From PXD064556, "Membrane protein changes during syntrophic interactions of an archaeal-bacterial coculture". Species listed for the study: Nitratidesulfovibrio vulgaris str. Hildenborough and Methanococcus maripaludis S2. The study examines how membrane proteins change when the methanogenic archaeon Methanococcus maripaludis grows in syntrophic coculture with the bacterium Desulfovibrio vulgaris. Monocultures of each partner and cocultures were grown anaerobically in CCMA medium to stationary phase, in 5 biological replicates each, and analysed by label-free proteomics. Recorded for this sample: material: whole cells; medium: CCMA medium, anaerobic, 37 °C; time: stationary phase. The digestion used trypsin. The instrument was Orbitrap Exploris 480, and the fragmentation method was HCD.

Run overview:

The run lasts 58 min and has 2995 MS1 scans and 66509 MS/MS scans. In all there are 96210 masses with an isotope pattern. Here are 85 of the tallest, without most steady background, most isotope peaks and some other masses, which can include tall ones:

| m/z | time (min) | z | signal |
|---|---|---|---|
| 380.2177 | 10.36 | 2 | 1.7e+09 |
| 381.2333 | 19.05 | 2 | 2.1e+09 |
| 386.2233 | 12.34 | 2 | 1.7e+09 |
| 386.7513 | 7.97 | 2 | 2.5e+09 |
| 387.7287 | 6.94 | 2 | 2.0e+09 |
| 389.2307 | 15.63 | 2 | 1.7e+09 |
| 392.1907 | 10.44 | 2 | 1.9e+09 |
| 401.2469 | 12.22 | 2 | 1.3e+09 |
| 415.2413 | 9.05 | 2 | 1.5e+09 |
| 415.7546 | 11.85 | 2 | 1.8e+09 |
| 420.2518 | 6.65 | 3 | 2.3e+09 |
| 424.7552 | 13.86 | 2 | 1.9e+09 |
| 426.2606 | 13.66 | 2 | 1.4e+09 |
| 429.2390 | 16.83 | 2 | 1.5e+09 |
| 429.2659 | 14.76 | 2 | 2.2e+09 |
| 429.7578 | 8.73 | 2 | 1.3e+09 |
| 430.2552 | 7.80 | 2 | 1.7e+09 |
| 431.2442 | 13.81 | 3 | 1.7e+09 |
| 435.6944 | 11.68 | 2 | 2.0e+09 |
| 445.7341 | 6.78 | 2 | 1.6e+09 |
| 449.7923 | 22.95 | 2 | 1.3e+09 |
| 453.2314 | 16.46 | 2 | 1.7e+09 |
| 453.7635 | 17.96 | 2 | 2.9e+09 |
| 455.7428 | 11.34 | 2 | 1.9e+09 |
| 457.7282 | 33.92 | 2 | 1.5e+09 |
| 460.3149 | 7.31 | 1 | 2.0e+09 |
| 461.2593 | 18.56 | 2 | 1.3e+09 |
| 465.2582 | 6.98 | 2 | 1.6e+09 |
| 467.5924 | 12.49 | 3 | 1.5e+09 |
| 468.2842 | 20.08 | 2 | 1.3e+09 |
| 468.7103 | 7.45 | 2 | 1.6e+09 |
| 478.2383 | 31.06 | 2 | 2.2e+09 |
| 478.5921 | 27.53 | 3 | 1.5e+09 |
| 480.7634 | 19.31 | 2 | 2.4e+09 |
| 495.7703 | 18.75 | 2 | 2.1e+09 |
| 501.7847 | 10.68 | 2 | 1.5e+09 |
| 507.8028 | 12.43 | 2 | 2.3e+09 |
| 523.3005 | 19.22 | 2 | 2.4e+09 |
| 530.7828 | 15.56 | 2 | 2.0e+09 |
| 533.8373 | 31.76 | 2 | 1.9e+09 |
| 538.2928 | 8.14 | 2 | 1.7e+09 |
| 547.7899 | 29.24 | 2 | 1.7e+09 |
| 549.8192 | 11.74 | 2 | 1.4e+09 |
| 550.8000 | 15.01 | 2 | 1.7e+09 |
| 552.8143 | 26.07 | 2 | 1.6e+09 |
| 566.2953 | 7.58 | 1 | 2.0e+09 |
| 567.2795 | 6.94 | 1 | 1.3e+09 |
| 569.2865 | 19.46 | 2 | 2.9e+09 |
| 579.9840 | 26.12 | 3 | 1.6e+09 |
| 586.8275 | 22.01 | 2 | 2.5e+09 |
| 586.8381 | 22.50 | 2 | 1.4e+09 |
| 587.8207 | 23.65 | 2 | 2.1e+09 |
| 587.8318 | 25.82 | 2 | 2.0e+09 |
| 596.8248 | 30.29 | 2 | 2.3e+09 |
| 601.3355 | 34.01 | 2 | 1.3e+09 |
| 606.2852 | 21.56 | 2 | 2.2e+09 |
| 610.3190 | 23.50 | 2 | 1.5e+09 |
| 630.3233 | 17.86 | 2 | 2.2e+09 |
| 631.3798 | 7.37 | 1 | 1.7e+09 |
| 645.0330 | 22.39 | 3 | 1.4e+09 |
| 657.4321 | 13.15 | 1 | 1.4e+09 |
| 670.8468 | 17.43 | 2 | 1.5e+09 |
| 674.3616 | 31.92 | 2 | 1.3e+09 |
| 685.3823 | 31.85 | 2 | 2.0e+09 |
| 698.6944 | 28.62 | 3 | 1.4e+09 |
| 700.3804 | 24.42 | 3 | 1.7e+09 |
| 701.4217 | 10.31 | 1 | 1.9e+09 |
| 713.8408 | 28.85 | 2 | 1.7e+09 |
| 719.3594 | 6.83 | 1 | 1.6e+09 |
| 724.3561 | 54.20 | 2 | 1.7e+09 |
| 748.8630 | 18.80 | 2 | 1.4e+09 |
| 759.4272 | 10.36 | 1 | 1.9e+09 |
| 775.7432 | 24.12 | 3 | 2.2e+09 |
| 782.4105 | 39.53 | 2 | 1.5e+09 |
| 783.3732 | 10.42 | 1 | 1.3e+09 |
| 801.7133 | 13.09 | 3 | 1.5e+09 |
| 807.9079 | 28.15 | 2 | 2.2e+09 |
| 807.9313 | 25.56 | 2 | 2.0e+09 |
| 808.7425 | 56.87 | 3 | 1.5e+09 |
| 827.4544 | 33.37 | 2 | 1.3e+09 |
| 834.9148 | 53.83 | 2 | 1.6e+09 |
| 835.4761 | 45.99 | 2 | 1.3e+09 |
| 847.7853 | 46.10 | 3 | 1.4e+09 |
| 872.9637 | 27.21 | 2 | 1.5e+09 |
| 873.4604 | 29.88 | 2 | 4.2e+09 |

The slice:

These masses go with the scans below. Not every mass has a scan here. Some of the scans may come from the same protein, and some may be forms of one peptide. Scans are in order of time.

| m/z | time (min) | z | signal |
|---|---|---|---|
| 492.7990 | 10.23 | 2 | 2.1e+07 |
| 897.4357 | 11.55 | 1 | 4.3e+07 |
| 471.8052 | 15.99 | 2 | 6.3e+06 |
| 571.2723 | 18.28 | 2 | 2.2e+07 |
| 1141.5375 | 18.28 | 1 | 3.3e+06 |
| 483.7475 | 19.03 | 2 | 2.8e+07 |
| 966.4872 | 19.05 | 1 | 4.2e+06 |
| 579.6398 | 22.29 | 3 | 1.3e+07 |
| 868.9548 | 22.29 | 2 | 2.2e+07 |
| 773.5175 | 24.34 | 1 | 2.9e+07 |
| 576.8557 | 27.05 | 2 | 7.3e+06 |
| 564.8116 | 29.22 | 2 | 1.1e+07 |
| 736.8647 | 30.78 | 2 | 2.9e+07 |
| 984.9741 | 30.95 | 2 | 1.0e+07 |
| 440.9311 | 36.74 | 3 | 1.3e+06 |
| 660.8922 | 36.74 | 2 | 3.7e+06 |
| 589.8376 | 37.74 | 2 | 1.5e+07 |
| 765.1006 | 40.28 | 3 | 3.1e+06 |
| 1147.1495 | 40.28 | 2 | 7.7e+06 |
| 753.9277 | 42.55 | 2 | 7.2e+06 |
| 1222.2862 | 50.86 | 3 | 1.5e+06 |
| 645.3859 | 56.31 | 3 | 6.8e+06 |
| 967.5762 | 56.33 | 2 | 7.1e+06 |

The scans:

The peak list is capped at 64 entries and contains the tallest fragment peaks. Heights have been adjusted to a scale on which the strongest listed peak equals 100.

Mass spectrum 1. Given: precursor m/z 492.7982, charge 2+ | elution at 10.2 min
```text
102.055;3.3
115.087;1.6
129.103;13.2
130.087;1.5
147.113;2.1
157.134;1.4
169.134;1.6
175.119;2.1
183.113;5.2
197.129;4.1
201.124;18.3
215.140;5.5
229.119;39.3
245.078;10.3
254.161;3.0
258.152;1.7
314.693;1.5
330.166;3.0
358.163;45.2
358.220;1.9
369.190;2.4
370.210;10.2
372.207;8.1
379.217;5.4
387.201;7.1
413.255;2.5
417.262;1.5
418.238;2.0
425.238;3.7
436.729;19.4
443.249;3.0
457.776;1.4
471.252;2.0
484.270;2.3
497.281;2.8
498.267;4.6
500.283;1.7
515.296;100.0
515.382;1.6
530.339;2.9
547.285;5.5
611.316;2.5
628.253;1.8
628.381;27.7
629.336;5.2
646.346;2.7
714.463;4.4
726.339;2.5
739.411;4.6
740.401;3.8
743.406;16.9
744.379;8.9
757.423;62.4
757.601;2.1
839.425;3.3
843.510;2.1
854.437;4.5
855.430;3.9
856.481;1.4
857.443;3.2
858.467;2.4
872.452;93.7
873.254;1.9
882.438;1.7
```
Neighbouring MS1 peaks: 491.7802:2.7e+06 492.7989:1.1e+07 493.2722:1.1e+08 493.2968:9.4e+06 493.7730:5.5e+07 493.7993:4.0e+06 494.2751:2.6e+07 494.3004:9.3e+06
Possible peptides:
  KLPVAATER, probability 85%
  anything else, probability 15%
From: Methionine synthase (DVU_1585, Q72BP9, Nitratidesulfovibrio vulgaris)
Peak labels:
m/z 102.06: Imm-E
m/z 175.12: y1
m/z 372.21: y7²⁺
m/z 387.20: y3-H2O
m/z 547.29: y5
m/z 743.41: y7
Probably co-isolated: IDEIPRDK (2+), giving y1 147.11, b2 229.12, b3 358.16, y4 515.30, y5 628.38, y6 757.42, b7 839.43, y7 872.45

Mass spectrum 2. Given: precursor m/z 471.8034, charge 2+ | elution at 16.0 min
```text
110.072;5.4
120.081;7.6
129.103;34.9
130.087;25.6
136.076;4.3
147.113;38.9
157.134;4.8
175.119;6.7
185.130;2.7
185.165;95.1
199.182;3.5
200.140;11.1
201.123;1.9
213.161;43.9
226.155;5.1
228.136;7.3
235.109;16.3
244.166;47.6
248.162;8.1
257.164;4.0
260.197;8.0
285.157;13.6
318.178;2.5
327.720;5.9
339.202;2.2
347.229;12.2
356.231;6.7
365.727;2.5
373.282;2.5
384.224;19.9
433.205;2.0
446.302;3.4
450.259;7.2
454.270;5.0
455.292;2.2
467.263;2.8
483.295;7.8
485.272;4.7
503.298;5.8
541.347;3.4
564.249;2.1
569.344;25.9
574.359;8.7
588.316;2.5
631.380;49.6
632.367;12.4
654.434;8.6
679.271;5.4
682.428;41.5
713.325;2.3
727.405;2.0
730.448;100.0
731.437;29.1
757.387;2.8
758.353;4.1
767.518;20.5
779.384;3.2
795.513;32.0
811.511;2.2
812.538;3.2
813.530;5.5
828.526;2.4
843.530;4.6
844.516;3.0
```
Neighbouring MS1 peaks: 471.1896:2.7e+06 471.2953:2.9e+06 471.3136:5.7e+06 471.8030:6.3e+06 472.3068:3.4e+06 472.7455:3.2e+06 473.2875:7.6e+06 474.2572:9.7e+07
Possible peptides:
  VIVGGAVVTK, probability 99%
From: Methionine synthase (DVU_1585, Q72BP9, Nitratidesulfovibrio vulgaris)
Peak labels:
m/z 129.10: y1-H2O
m/z 130.09: y1-NH3
m/z 147.11: y1
m/z 185.17: a2
m/z 201.12: internal-VT
m/z 213.16: b2
m/z 228.14: internal-GAV
m/z 248.16: y2
m/z 285.16: internal-VGGA
m/z 347.23: y3
m/z 365.73: y8²⁺
m/z 446.30: y4
m/z 574.36: y6
m/z 631.38: y7
m/z 730.45: y8
m/z 843.53: y9

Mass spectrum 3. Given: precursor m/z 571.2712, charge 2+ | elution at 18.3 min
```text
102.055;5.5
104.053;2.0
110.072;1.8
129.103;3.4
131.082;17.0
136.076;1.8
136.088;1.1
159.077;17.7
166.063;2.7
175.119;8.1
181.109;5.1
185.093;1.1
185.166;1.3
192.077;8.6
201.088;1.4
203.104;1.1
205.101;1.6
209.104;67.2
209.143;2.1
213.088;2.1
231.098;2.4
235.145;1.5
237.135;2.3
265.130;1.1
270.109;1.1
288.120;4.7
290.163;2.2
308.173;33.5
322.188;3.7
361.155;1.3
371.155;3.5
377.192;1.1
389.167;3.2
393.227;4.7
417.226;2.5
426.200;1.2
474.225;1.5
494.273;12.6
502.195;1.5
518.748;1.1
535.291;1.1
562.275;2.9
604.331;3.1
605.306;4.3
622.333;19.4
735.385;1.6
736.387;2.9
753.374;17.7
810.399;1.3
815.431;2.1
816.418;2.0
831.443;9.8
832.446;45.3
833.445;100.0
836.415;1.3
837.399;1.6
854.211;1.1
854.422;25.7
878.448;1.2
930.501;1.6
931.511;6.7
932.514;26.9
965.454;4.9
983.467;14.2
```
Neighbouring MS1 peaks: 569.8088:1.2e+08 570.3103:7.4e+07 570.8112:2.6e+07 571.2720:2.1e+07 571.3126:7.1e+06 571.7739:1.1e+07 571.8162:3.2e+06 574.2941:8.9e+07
Possible peptides:
  SAETMQTAFR, probability 99%
From: Methionine synthase (DVU_1585, Q72BP9, Nitratidesulfovibrio vulgaris)
Peak labels:
m/z 102.06: Imm-E
m/z 104.05: Imm-M
m/z 131.08: a2
m/z 159.08: b2
m/z 175.12: y1
m/z 270.11: b3-H2O
m/z 288.12: b3
m/z 322.19: y2
m/z 361.16: internal-TMQ
m/z 371.16: b4-H2O
m/z 377.19: y6²⁺
m/z 389.17: b4
m/z 393.23: y3
m/z 494.27: y4
m/z 502.20: b5-H2O
m/z 518.75: y9-H2O²⁺
m/z 605.31: y5-NH3
m/z 622.33: y5
m/z 753.37: y6
m/z 836.42: y7-H2O
m/z 837.40: y7-NH3
m/z 854.42: y7
m/z 965.45: y8-H2O
m/z 983.47: y8

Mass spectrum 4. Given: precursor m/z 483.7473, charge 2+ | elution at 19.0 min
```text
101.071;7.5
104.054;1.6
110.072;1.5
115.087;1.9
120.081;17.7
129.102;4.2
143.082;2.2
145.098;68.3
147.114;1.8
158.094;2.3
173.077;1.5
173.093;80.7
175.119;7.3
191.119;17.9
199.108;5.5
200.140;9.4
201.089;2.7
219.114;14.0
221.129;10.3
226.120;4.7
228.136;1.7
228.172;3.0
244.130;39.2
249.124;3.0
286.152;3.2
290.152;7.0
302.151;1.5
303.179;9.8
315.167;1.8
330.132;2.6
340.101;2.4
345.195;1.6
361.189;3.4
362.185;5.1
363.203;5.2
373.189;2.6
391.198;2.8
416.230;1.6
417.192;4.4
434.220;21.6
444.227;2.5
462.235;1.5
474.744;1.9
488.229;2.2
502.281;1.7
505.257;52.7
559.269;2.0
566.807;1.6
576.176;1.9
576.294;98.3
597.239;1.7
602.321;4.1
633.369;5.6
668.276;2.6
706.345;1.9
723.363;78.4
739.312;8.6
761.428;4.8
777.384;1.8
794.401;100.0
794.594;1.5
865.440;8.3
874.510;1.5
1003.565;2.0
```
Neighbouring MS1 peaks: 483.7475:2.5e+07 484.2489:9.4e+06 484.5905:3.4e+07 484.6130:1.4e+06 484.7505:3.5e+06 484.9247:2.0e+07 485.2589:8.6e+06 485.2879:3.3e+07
Possible peptides:
  TAAFAAMGAR, probability 99%
From: Methionine synthase (DVU_1585, Q72BP9, Nitratidesulfovibrio vulgaris)
Peak labels:
m/z 104.05: Imm-M
m/z 115.09: internal-AA-CO
m/z 120.08: Imm-F
m/z 143.08: internal-AA
m/z 145.10: a2
m/z 158.09: y1-NH3
m/z 173.09: b2
m/z 175.12: y1
m/z 191.12: internal-AF-CO
m/z 219.11: internal-AF
m/z 226.12: b3-H2O
m/z 244.13: b3
m/z 286.15: y3-NH3
m/z 290.15: internal-AAF
m/z 303.18: y3
m/z 361.19: internal-AAFA
m/z 362.19: y7²⁺
m/z 363.20: a4
m/z 373.19: b4-H2O
m/z 391.20: b4
m/z 417.19: y4-NH3
m/z 434.22: y4
m/z 444.23: b5-H2O
m/z 462.24: b5
m/z 474.74: prec-H2O²⁺
m/z 488.23: y5-NH3
m/z 505.26: y5
m/z 559.27: y6-NH3
m/z 576.29: y6
m/z 723.36: y7
m/z 794.40: y8
m/z 865.44: y9

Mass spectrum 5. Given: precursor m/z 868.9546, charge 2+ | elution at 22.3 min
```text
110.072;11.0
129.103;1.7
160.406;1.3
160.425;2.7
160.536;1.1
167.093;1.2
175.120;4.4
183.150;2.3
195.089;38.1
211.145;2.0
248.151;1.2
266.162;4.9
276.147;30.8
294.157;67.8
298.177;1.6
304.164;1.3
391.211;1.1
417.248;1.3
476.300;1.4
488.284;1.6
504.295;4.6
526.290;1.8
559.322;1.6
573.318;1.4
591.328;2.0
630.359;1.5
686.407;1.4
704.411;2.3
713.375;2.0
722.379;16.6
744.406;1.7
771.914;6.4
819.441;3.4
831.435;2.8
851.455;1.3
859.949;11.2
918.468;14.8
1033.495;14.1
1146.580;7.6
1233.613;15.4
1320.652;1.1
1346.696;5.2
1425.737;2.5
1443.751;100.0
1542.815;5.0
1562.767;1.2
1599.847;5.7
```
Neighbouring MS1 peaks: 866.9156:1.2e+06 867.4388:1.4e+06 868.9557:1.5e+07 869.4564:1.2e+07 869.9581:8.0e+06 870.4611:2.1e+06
Possible peptides:
  HGVPLSIDSSNAAAIER, probability 99%
From: Methionine synthase (DVU_1585, Q72BP9, Nitratidesulfovibrio vulgaris)
Peak labels:
m/z 110.07: Imm-H
m/z 167.09: a2
m/z 175.12: y1
m/z 183.15: internal-PL-CO
m/z 195.09: b2
m/z 211.15: internal-PL
m/z 266.16: a3
m/z 276.15: b3-H2O
m/z 294.16: b3
m/z 298.18: internal-PLS
m/z 304.16: y2
m/z 391.21: b4
m/z 417.25: y3
m/z 476.30: a5
m/z 488.28: y4
m/z 504.30: b5
m/z 526.29: internal-PLSID
m/z 559.32: y5
m/z 573.32: b6-H2O
m/z 591.33: b6
m/z 630.36: y6
m/z 686.41: b7-H2O
m/z 704.41: b7
m/z 713.38: y14-H2O²⁺
m/z 722.38: y14²⁺
m/z 744.41: y7
m/z 771.91: y15²⁺
m/z 819.44: b8
m/z 831.44: y8
m/z 859.95: prec-H2O²⁺
m/z 918.47: y9
m/z 1033.50: y10
m/z 1146.58: y11
m/z 1233.61: y12
m/z 1320.65: b14
m/z 1346.70: y13
m/z 1425.74: y14-H2O
m/z 1443.75: y14
m/z 1542.82: y15
m/z 1599.85: y16

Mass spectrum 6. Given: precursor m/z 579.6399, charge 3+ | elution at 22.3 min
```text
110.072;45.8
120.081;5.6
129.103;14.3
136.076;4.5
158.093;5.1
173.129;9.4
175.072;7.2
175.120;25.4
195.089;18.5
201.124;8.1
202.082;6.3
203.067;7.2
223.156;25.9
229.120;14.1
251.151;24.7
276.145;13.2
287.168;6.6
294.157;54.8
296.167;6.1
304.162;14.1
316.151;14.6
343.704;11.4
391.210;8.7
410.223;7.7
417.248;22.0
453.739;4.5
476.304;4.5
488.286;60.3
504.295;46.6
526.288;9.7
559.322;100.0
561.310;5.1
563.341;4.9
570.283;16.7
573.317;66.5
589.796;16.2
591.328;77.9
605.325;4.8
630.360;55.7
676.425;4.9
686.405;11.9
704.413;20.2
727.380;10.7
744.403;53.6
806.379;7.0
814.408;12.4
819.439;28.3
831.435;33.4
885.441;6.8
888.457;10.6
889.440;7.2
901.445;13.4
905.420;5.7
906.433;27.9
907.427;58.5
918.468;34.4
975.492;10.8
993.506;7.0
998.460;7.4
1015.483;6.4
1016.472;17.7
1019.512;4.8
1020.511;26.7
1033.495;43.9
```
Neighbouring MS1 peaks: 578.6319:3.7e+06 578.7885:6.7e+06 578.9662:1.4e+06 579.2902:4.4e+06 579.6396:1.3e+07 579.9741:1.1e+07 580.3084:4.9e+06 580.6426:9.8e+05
Same neutral mass as scan 5, at another charge and at about the same time. Shared peaks include that scan's y3, y4, y5, y6, y7, y8, y9 and y10.
Possible peptides:
  HGVPLSIDSSNAAAIER, probability 99%
From: Methionine synthase (DVU_1585, Q72BP9, Nitratidesulfovibrio vulgaris)
Peak labels:
m/z 110.07: Imm-H
m/z 158.09: y1-NH3
m/z 173.13: internal-LS-CO
m/z 175.07: internal-SS
m/z 175.12: y1
m/z 195.09: b2
m/z 201.12: internal-LS
m/z 202.08: internal-SN
m/z 203.07: internal-DS
m/z 229.12: internal-ID
m/z 276.15: b3-H2O
m/z 294.16: b3
m/z 296.17: b6²⁺
m/z 304.16: y2
m/z 316.15: internal-SID
m/z 343.70: b7-H2O²⁺
m/z 391.21: b4
m/z 410.22: b8²⁺
m/z 417.25: y3
m/z 453.74: b9²⁺
m/z 488.29: y4
m/z 504.30: b5
m/z 526.29: internal-PLSID
m/z 559.32: y5
m/z 573.32: b6-H2O
m/z 589.80: b12²⁺
m/z 591.33: b6
m/z 630.36: y6
m/z 686.41: b7-H2O
m/z 704.41: b7
m/z 727.38: y7-NH3
m/z 744.40: y7
m/z 814.41: y8-NH3
m/z 819.44: b8
m/z 831.44: y8
m/z 888.46: b9-H2O
m/z 901.45: y9-NH3
m/z 918.47: y9
m/z 975.49: b10-H2O
m/z 993.51: b10
m/z 1015.48: y10-H2O
m/z 1016.47: y10-NH3
m/z 1033.50: y10

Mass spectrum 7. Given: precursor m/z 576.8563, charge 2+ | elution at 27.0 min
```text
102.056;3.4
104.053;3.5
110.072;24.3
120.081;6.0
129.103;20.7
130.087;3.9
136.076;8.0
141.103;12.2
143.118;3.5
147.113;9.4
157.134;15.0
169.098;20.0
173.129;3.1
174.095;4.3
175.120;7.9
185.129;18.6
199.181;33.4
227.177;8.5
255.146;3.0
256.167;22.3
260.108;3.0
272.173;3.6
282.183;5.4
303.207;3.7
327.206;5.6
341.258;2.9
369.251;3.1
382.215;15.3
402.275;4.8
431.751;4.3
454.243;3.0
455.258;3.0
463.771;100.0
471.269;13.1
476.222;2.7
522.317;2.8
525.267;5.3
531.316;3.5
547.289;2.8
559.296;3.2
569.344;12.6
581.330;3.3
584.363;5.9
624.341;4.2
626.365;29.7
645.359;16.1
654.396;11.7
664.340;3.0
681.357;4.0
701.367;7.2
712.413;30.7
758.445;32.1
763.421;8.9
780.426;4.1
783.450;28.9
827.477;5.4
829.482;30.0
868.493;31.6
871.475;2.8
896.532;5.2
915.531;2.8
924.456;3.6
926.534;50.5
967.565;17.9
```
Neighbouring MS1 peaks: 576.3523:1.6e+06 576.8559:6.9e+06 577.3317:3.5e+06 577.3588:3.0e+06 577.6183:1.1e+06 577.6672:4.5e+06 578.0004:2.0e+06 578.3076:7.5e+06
Possible peptides:
  LIPAINEVGVK, probability 99%
From: Methionine synthase (DVU_1585, Q72BP9, Nitratidesulfovibrio vulgaris)
Peak labels:
m/z 102.06: Imm-E
m/z 129.10: y1-H2O
m/z 130.09: y1-NH3
m/z 147.11: y1
m/z 199.18: a2
m/z 227.18: b2
m/z 282.18: internal-IPA
m/z 303.21: y3
m/z 402.28: y4
m/z 455.26: y9-NH3²⁺
m/z 463.77: y9²⁺
m/z 525.27: internal-PAINE
m/z 531.32: y5
m/z 624.34: internal-PAINEV
m/z 645.36: y6
m/z 758.45: y7
m/z 829.48: y8
m/z 926.53: y9
Probably co-isolated: ALALAGALPAGAR (2+), giving y1 175.12, b2 185.13, b3 256.17, b4 369.25, y5 471.27, y8 712.41, y9 783.45, y10 896.53

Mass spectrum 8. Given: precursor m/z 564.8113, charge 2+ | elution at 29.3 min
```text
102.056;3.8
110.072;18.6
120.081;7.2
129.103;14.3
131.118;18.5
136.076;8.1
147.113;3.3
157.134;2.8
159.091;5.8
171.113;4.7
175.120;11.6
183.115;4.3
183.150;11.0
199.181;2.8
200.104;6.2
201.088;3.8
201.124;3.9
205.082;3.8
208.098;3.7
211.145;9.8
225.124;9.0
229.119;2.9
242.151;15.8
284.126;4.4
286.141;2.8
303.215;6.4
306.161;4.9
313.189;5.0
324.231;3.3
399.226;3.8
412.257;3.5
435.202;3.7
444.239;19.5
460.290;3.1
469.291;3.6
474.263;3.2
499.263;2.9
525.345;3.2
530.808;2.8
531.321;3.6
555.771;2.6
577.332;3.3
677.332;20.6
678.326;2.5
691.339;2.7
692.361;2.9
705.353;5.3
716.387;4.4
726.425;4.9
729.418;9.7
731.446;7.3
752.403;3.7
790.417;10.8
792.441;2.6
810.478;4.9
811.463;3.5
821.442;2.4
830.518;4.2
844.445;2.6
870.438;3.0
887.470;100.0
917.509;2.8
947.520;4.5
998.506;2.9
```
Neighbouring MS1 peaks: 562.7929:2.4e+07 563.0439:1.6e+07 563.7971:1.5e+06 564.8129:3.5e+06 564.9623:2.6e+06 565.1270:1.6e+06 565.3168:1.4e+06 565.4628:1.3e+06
Possible peptides:
  LQPLLEEMR, probability 95%
From: Methionine synthase (DVU_1585, Q72BP9, Nitratidesulfovibrio vulgaris)
Peak labels:
m/z 102.06: Imm-E
m/z 175.12: y1
m/z 183.15: internal-PL-CO
m/z 211.15: internal-PL
m/z 225.12: b2-NH3
m/z 242.15: b2
m/z 306.16: y2
m/z 324.23: internal-PLL
m/z 435.20: y3
m/z 444.24: y7²⁺
m/z 499.26: y8-H2O²⁺
m/z 677.33: y5
m/z 790.42: y6
m/z 870.44: y7-NH3
m/z 887.47: y7
m/z 998.51: y8-NH3
Probably co-isolated: EAVVSLAATLR (2+), giving b2 201.09, b4 399.23, y4 460.29, y7 731.45, y8 830.52

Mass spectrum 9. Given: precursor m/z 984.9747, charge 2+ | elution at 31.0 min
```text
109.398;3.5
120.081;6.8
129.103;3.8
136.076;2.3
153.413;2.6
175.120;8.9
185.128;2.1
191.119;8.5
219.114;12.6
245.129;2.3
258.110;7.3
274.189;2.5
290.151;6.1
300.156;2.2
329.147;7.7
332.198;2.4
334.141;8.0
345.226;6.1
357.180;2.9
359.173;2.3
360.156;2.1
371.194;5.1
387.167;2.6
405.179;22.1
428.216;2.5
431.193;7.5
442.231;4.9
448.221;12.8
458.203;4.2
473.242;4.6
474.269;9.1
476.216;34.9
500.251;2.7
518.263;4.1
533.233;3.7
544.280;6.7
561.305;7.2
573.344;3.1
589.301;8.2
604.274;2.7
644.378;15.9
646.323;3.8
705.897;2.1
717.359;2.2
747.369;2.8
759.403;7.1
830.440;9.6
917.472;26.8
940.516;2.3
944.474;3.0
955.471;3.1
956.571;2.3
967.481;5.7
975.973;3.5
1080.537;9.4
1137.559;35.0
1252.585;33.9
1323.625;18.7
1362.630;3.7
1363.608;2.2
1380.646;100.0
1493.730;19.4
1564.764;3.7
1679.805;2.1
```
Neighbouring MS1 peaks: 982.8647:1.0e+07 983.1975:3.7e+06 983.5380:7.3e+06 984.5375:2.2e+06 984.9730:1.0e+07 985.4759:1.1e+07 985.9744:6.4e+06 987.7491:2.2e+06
Possible peptides:
  AFADAIGADGYSADAVEAVR, probability 99%
From: Methionine synthase (DVU_1585, Q72BP9, Nitratidesulfovibrio vulgaris)
Peak labels:
m/z 120.08: Imm-F
m/z 136.08: Imm-Y
m/z 175.12: y1
m/z 185.13: internal-AI
m/z 191.12: a2
m/z 219.11: b2
m/z 258.11: internal-ADA
m/z 274.19: y2
m/z 290.15: b3
m/z 300.16: internal-DAI
m/z 334.14: internal-FAD
m/z 345.23: y3
m/z 357.18: internal-DAIG
m/z 371.19: internal-ADAI
m/z 387.17: b4-H2O
m/z 405.18: b4
m/z 448.22: a5
m/z 458.20: b5-H2O
m/z 474.27: y4
m/z 476.22: b5
m/z 561.31: a6
m/z 573.34: y5
m/z 589.30: b6
m/z 644.38: y6
m/z 646.32: b7
m/z 717.36: b8
m/z 747.37: y15²⁺
m/z 759.40: y7
m/z 830.44: y8
m/z 917.47: y9
m/z 975.97: prec-H2O²⁺
m/z 1080.54: y10
m/z 1137.56: y11
m/z 1252.59: y12
m/z 1323.63: y13
m/z 1362.63: y14-H2O
m/z 1363.61: y14-NH3
m/z 1380.65: y14
m/z 1493.73: y15
m/z 1564.76: y16
m/z 1679.81: y17

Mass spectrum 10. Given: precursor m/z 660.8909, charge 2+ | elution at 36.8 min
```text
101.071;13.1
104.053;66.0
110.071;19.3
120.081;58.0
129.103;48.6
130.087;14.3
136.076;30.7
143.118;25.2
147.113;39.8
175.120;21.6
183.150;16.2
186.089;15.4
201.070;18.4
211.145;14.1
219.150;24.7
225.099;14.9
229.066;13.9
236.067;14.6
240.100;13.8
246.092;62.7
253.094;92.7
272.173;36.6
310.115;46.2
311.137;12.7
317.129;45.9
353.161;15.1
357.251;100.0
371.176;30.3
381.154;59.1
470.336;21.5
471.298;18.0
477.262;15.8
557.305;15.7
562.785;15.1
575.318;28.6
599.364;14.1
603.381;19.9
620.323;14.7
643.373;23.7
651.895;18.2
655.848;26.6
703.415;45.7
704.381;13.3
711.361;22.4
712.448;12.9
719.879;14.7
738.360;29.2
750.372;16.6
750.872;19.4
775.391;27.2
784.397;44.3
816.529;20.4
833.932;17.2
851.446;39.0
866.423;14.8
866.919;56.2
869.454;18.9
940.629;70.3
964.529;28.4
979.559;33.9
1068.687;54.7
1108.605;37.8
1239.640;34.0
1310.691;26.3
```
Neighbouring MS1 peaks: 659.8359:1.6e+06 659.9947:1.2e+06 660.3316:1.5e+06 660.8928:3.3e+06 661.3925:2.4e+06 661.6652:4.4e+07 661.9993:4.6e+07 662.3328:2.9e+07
Possible peptides:
  DHGAPFILLPLK, probability 99%
From: Methionine synthase (DVU_1585, Q72BP9, Nitratidesulfovibrio vulgaris)
Peak labels:
m/z 110.07: Imm-H
m/z 120.08: Imm-F
m/z 129.10: y1-H2O
m/z 130.09: y1-NH3
m/z 147.11: y1
m/z 225.10: a2
m/z 253.09: b2
m/z 310.12: b3
m/z 353.16: a4
m/z 357.25: y3
m/z 381.15: b4
m/z 470.34: y4
m/z 471.30: internal-PFIL
m/z 603.38: y11²⁺
m/z 738.36: b7
m/z 851.45: b8
m/z 940.63: y8
m/z 964.53: b9
m/z 1068.69: y10
Probably co-isolated: MNAVEQAMEYIKTNNVK (3+), giving b2 246.09, b3 317.13, y5 575.32, y6 703.42, y8 979.56, y9 1108.61, y10 1239.64, y11 1310.69

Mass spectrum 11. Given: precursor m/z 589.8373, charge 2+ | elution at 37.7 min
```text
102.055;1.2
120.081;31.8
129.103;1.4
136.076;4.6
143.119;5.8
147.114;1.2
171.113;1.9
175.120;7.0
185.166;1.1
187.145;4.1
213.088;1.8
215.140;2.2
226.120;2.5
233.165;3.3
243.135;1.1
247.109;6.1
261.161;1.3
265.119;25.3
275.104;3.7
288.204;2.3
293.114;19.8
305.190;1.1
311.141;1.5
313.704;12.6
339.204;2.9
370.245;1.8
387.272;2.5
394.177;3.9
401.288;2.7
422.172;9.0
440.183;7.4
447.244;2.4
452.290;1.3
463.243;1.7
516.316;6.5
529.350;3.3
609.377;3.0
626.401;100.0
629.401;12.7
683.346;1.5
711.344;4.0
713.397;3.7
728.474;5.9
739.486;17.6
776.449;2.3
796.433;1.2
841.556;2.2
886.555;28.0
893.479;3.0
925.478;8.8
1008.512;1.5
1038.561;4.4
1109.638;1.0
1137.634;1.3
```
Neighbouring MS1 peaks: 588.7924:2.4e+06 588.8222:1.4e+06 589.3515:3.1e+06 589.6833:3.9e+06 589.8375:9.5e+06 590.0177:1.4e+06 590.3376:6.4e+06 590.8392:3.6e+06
Possible peptides:
  EYFLPQLIR, probability 99%
From: Methionine synthase (DVU_1585, Q72BP9, Nitratidesulfovibrio vulgaris)
Peak labels:
m/z 102.06: a1
m/z 120.08: Imm-F
m/z 136.08: Imm-Y
m/z 175.12: y1
m/z 226.12: internal-PQ
m/z 233.17: internal-FL-CO
m/z 261.16: internal-FL
m/z 265.12: a2
m/z 275.10: b2-H2O
m/z 288.20: y2
m/z 293.11: b2
m/z 305.19: y5-NH3²⁺
m/z 311.14: internal-YF
m/z 313.70: y5²⁺
m/z 339.20: internal-LPQ
m/z 370.25: y6²⁺
m/z 401.29: y3
m/z 422.17: b3-H2O
m/z 440.18: b3
m/z 452.29: internal-LPQL
m/z 529.35: y4
m/z 609.38: y5-NH3
m/z 626.40: y5
m/z 739.49: y6
m/z 886.56: y7

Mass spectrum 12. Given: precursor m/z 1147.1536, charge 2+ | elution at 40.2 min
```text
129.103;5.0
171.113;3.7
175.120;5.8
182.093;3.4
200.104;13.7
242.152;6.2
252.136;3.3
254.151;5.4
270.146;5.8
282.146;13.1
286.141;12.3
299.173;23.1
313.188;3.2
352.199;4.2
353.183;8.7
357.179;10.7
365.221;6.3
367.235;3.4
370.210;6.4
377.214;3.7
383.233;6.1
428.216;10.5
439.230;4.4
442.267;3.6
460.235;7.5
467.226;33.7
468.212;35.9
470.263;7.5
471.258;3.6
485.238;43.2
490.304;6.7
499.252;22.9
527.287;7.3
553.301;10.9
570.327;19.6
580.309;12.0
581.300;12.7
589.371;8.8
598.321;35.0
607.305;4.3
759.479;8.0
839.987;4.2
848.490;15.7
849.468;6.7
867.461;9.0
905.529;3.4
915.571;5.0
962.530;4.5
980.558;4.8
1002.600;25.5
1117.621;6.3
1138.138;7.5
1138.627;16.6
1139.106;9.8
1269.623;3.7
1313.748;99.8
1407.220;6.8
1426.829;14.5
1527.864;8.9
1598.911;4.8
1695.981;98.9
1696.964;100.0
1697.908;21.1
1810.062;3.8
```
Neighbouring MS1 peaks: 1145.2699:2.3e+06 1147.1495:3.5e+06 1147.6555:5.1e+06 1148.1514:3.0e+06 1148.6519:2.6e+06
Possible peptides:
  QAVADIPATLPVDSGVGIVLTTR, probability 99%
From: Methionine synthase (DVU_1585, Q72BP9, Nitratidesulfovibrio vulgaris)
Peak labels:
m/z 171.11: internal-AV
m/z 175.12: y1
m/z 182.09: b2-H2O
m/z 200.10: b2
m/z 242.15: internal-AVA
m/z 252.14: internal-PAT-H2O
m/z 270.15: internal-PAT
m/z 282.15: b3-NH3
m/z 286.14: internal-VAD
m/z 299.17: b3
m/z 352.20: b4-H2O
m/z 353.18: b4-NH3
m/z 357.18: internal-AVAD
m/z 370.21: b4
m/z 377.21: y3
m/z 383.23: internal-IPAT
m/z 467.23: b5-H2O
m/z 468.21: b5-NH3
m/z 485.24: b5
m/z 490.30: y4
m/z 570.33: a6
m/z 580.31: b6-H2O
m/z 581.30: b6-NH3
m/z 589.37: y5
m/z 598.32: b6
m/z 759.48: y7
m/z 839.99: y17-NH3²⁺
m/z 848.49: y17²⁺
m/z 867.46: b9
m/z 915.57: y9
m/z 962.53: y19²⁺
m/z 980.56: b10
m/z 1002.60: y10
m/z 1117.62: y11
m/z 1138.14: prec-H2O²⁺
m/z 1138.63: prec-NH3²⁺
m/z 1313.75: y13
m/z 1426.83: y14
m/z 1527.86: y15
m/z 1598.91: y16
m/z 1695.98: y17

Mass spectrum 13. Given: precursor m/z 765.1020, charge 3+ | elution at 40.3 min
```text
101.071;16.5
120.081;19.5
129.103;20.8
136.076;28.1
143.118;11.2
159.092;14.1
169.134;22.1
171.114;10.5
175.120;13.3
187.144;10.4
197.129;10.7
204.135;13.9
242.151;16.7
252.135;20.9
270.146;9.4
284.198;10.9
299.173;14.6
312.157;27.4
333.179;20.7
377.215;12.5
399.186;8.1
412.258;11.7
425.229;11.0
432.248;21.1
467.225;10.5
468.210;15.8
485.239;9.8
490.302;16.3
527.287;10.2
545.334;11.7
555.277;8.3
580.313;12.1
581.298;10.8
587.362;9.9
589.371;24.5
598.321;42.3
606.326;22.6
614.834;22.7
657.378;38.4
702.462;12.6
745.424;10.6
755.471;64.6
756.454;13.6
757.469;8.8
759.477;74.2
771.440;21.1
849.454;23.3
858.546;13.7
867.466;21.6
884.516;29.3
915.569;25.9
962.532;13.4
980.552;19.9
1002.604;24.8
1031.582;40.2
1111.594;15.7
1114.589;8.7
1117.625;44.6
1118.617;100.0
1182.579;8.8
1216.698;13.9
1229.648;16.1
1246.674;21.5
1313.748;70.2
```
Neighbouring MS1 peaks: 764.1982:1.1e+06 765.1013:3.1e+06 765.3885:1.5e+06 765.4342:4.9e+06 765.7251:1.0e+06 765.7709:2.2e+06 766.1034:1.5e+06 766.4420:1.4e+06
The same neutral mass as scan 12, in a different charge state and at about the same time. Recurring here: scan 12's y3, y4, y5, y7, y9, y10, y11 and y13.
Possible peptides:
  QAVADIPATLPVDSGVGIVLTTR, probability 99%
From: Methionine synthase (DVU_1585, Q72BP9, Nitratidesulfovibrio vulgaris)
Peak labels:
m/z 101.07: a1
m/z 143.12: internal-AV-CO
m/z 169.13: internal-PV-CO
m/z 171.11: internal-AV
m/z 175.12: y1
m/z 197.13: internal-PV
m/z 242.15: internal-AVA
m/z 252.14: internal-PAT-H2O
m/z 270.15: internal-PAT
m/z 299.17: b3
m/z 312.16: internal-PVD
m/z 377.22: y3
m/z 467.23: b5-H2O
m/z 468.21: b5-NH3
m/z 485.24: b5
m/z 490.30: y4
m/z 555.28: internal-PVDSGV
m/z 580.31: b6-H2O
m/z 581.30: b6-NH3
m/z 589.37: y5
m/z 598.32: b6
m/z 657.38: y13²⁺
m/z 702.46: y6
m/z 759.48: y7
m/z 849.45: b9-H2O
m/z 858.55: y8
m/z 867.47: b9
m/z 915.57: y9
m/z 980.55: b10
m/z 1002.60: y10
m/z 1117.63: y11
m/z 1216.70: y12
m/z 1313.75: y13

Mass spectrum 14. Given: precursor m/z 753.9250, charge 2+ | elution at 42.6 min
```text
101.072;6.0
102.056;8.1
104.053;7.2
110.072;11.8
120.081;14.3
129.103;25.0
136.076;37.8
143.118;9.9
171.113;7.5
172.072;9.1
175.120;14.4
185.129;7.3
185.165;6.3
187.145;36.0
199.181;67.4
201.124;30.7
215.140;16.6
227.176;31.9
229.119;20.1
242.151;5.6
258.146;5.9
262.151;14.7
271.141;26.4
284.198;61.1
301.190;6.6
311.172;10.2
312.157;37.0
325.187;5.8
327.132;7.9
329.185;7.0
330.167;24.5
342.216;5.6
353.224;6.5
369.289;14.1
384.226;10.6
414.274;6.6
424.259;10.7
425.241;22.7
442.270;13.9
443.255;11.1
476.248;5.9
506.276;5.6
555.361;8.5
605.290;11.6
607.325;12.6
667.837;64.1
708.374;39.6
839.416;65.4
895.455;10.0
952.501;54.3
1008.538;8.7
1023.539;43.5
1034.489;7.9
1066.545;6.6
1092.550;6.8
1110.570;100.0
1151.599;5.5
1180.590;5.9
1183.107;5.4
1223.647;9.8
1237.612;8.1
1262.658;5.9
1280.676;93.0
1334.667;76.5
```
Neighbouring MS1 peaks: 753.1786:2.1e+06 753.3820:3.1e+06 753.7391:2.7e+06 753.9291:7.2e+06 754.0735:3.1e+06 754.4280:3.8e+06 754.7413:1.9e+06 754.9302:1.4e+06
Possible peptides:
  IIGLSALMTTTMVR, probability 99%
From: Methionine synthase (DVU_1585, Q72BP9, Nitratidesulfovibrio vulgaris)
Peak labels:
m/z 104.05: Imm-M
m/z 143.12: internal-IG-CO
m/z 171.11: internal-IG
m/z 175.12: y1
m/z 185.13: internal-AL
m/z 199.18: a2
m/z 201.12: internal-LS
m/z 227.18: b2
m/z 258.15: internal-GLS
m/z 284.20: b3
m/z 329.19: internal-GLSA
m/z 506.28: y4
m/z 607.33: y5
m/z 708.37: y6
m/z 839.42: y7
m/z 952.50: y8
m/z 1023.54: y9
m/z 1092.55: y10-H2O
m/z 1110.57: y10
m/z 1223.65: y11
m/z 1262.66: y12-H2O
m/z 1280.68: y12
Probably co-isolated: DLTIIVNGVPGGDLGMFMKGPK (3+), giving b2 229.12, y3 301.19, b3 330.17, b4 443.26, y8 895.46, y9 1008.54, y11 1180.59, y12 1237.61, y13 1334.67

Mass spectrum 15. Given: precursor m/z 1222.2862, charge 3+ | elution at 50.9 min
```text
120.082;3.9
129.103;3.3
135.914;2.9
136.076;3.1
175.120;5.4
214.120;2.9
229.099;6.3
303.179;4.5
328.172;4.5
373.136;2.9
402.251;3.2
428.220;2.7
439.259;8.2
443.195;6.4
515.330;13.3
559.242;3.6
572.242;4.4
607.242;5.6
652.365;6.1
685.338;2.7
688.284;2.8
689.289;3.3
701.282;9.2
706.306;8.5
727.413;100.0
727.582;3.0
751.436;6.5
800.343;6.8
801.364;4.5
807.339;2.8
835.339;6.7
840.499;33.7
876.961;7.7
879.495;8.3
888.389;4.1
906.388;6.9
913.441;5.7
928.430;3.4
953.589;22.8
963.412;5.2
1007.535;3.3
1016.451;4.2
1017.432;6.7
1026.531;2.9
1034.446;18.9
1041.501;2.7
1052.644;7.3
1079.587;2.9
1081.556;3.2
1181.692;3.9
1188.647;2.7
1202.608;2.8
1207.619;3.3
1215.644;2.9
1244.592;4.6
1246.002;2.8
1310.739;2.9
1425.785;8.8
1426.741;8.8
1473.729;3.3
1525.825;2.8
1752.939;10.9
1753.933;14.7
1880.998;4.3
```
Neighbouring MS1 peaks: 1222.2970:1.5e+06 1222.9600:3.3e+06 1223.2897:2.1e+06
Possible peptides:
  FSDEQVEAGAPILDVNVGAPMVDEEVLLPDLVQR, probability 99%
From: Methionine synthase (DVU_1585, Q72BP9, Nitratidesulfovibrio vulgaris)
Peak labels:
m/z 120.08: Imm-F
m/z 175.12: y1
m/z 214.12: internal-VN
m/z 303.18: y2
m/z 328.17: internal-PMV
m/z 373.14: internal-DEQ
m/z 402.25: y3
m/z 428.22: internal-QVEA
m/z 439.26: internal-PILD
m/z 515.33: y4
m/z 572.24: internal-PMVDE
m/z 607.24: b5
m/z 688.28: b6-H2O
m/z 689.29: b6-NH3
m/z 701.28: internal-PMVDEE
m/z 706.31: b6
m/z 727.41: y6
m/z 835.34: b7
m/z 840.50: y7
m/z 876.96: y15²⁺
m/z 888.39: b8-H2O
m/z 906.39: b8
m/z 953.59: y8
m/z 963.41: b9
m/z 1016.45: b10-H2O
m/z 1017.43: b10-NH3
m/z 1034.45: b10
m/z 1052.64: y9
m/z 1181.69: y10
m/z 1202.61: y22-NH3²⁺
m/z 1244.59: b12
m/z 1310.74: y11
m/z 1425.79: y12
m/z 1752.94: y15
m/z 1753.93: y15+i
m/z 1881.00: y17

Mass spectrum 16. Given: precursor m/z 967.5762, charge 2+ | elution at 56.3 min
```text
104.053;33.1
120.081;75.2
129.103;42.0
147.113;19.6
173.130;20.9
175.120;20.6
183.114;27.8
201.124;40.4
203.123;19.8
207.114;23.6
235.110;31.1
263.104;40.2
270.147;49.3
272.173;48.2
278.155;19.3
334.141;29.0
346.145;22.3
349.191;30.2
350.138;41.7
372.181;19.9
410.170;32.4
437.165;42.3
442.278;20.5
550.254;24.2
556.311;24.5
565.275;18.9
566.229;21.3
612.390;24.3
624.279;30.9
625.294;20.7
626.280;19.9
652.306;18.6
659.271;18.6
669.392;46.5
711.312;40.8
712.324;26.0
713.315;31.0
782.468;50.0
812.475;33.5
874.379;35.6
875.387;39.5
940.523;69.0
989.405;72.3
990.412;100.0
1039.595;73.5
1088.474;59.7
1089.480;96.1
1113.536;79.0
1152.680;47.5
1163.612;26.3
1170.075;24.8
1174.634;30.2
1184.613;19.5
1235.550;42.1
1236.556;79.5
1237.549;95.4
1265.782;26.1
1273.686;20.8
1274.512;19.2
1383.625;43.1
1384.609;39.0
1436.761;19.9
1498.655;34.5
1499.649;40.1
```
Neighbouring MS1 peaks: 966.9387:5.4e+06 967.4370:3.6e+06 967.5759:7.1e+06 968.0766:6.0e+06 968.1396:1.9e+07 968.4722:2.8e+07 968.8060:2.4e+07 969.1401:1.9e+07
Possible peptides:
  IAIIEELLVQAEGLGIPR, probability 99%
From: Methionine synthase (DVU_1585, Q72BP9, Nitratidesulfovibrio vulgaris)
Peak labels:
m/z 175.12: y1
m/z 272.17: y2
m/z 442.28: y4
m/z 612.39: y6
m/z 669.39: b6
m/z 782.47: b7
m/z 812.48: y8
m/z 940.52: y9
m/z 1039.60: y10
m/z 1152.68: y11
m/z 1265.78: y12
Probably co-isolated: ISSFDFFVDYSGSMAMK (2+), giving y1 147.11, b2 201.12, y2 278.16, y3 349.19, b5 550.25, y8 874.38, y10 1088.47, y11 1235.55

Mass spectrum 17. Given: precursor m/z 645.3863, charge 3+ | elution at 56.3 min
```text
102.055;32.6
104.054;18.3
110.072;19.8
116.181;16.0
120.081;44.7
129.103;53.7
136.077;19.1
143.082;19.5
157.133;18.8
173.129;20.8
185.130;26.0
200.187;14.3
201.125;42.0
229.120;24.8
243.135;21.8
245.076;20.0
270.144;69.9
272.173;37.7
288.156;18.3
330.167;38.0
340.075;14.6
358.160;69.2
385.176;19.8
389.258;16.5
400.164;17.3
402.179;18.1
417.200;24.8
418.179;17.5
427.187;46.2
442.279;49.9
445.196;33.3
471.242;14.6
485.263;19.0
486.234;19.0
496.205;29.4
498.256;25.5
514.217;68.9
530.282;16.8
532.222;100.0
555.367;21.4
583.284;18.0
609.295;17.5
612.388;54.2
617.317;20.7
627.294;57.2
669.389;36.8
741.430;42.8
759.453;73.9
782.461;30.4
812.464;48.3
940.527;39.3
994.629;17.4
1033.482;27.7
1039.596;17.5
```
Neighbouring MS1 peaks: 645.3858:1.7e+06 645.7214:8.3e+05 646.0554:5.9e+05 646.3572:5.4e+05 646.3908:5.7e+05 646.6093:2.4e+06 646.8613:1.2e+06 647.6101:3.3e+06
Same neutral mass as scan 16, in a different charge state and at about the same time. The peaks in common include that scan's b6, b7, y2, y4, y6, y8, y9 and y10.
Possible peptides:
  IAIIEELLVQAEGLGIPR, probability 99%
From: Methionine synthase (DVU_1585, Q72BP9, Nitratidesulfovibrio vulgaris)
Peak labels:
m/z 102.06: Imm-E
m/z 157.13: a2
m/z 185.13: b2
m/z 272.17: y2
m/z 442.28: y4
m/z 485.26: internal-IIEE
m/z 555.37: y5
m/z 612.39: y6
m/z 669.39: b6
m/z 741.43: y7
m/z 782.46: b7
m/z 812.46: y8
m/z 940.53: y9
m/z 994.63: b9
m/z 1039.60: y10

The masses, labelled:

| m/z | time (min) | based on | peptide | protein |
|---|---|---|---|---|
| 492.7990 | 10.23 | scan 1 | KLPVAATER | Methionine synthase (Q72BP9) |
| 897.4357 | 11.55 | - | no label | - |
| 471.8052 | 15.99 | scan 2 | VIVGGAVVTK | Methionine synthase (Q72BP9) |
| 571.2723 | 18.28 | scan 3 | SAETMQTAFR | Methionine synthase (Q72BP9) |
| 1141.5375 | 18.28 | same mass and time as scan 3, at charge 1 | SAETMQTAFR | Methionine synthase (Q72BP9) |
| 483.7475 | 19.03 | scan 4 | TAAFAAMGAR | Methionine synthase (Q72BP9) |
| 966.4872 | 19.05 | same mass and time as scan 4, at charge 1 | TAAFAAMGAR | Methionine synthase (Q72BP9) |
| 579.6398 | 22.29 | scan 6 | HGVPLSIDSSNAAAIER | Methionine synthase (Q72BP9) |
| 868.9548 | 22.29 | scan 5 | HGVPLSIDSSNAAAIER | Methionine synthase (Q72BP9) |
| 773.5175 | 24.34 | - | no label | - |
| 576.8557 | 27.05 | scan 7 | LIPAINEVGVK | Methionine synthase (Q72BP9) |
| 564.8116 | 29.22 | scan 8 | LQPLLEEMR | Methionine synthase (Q72BP9) |
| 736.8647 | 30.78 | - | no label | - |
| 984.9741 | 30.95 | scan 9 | AFADAIGADGYSADAVEAVR | Methionine synthase (Q72BP9) |
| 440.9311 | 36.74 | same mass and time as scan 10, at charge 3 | DHGAPFILLPLK | Methionine synthase (Q72BP9) |
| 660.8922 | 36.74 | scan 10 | DHGAPFILLPLK | Methionine synthase (Q72BP9) |
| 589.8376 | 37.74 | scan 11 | EYFLPQLIR | Methionine synthase (Q72BP9) |
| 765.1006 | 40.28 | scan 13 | QAVADIPATLPVDSGVGIVLTTR | Methionine synthase (Q72BP9) |
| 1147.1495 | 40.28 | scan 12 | QAVADIPATLPVDSGVGIVLTTR | Methionine synthase (Q72BP9) |
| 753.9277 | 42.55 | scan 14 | IIGLSALMTTTMVR | Methionine synthase (Q72BP9) |
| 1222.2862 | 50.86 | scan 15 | FSDEQVEAGAPILDVNVGAPMVDEEVLLPDLVQR | Methionine synthase (Q72BP9) |
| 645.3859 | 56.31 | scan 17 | IAIIEELLVQAEGLGIPR | Methionine synthase (Q72BP9) |
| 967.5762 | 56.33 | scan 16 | IAIIEELLVQAEGLGIPR | Methionine synthase (Q72BP9) |

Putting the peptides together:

- Scans 1, 2, 3, 4, 5, 6, 7, 8, 9, 10, 11, 12, 13, 14, 15, 16 and 17: 14 peptides of Methionine synthase (DVU_1585, Q72BP9, Nitratidesulfovibrio vulgaris). These scans cover residues 257-266, 284-306, 348-381, 386-402, 432-443, 446-472, 635-645, 650-668, 670-678, 737-750 and 767-796 of its 804 residues.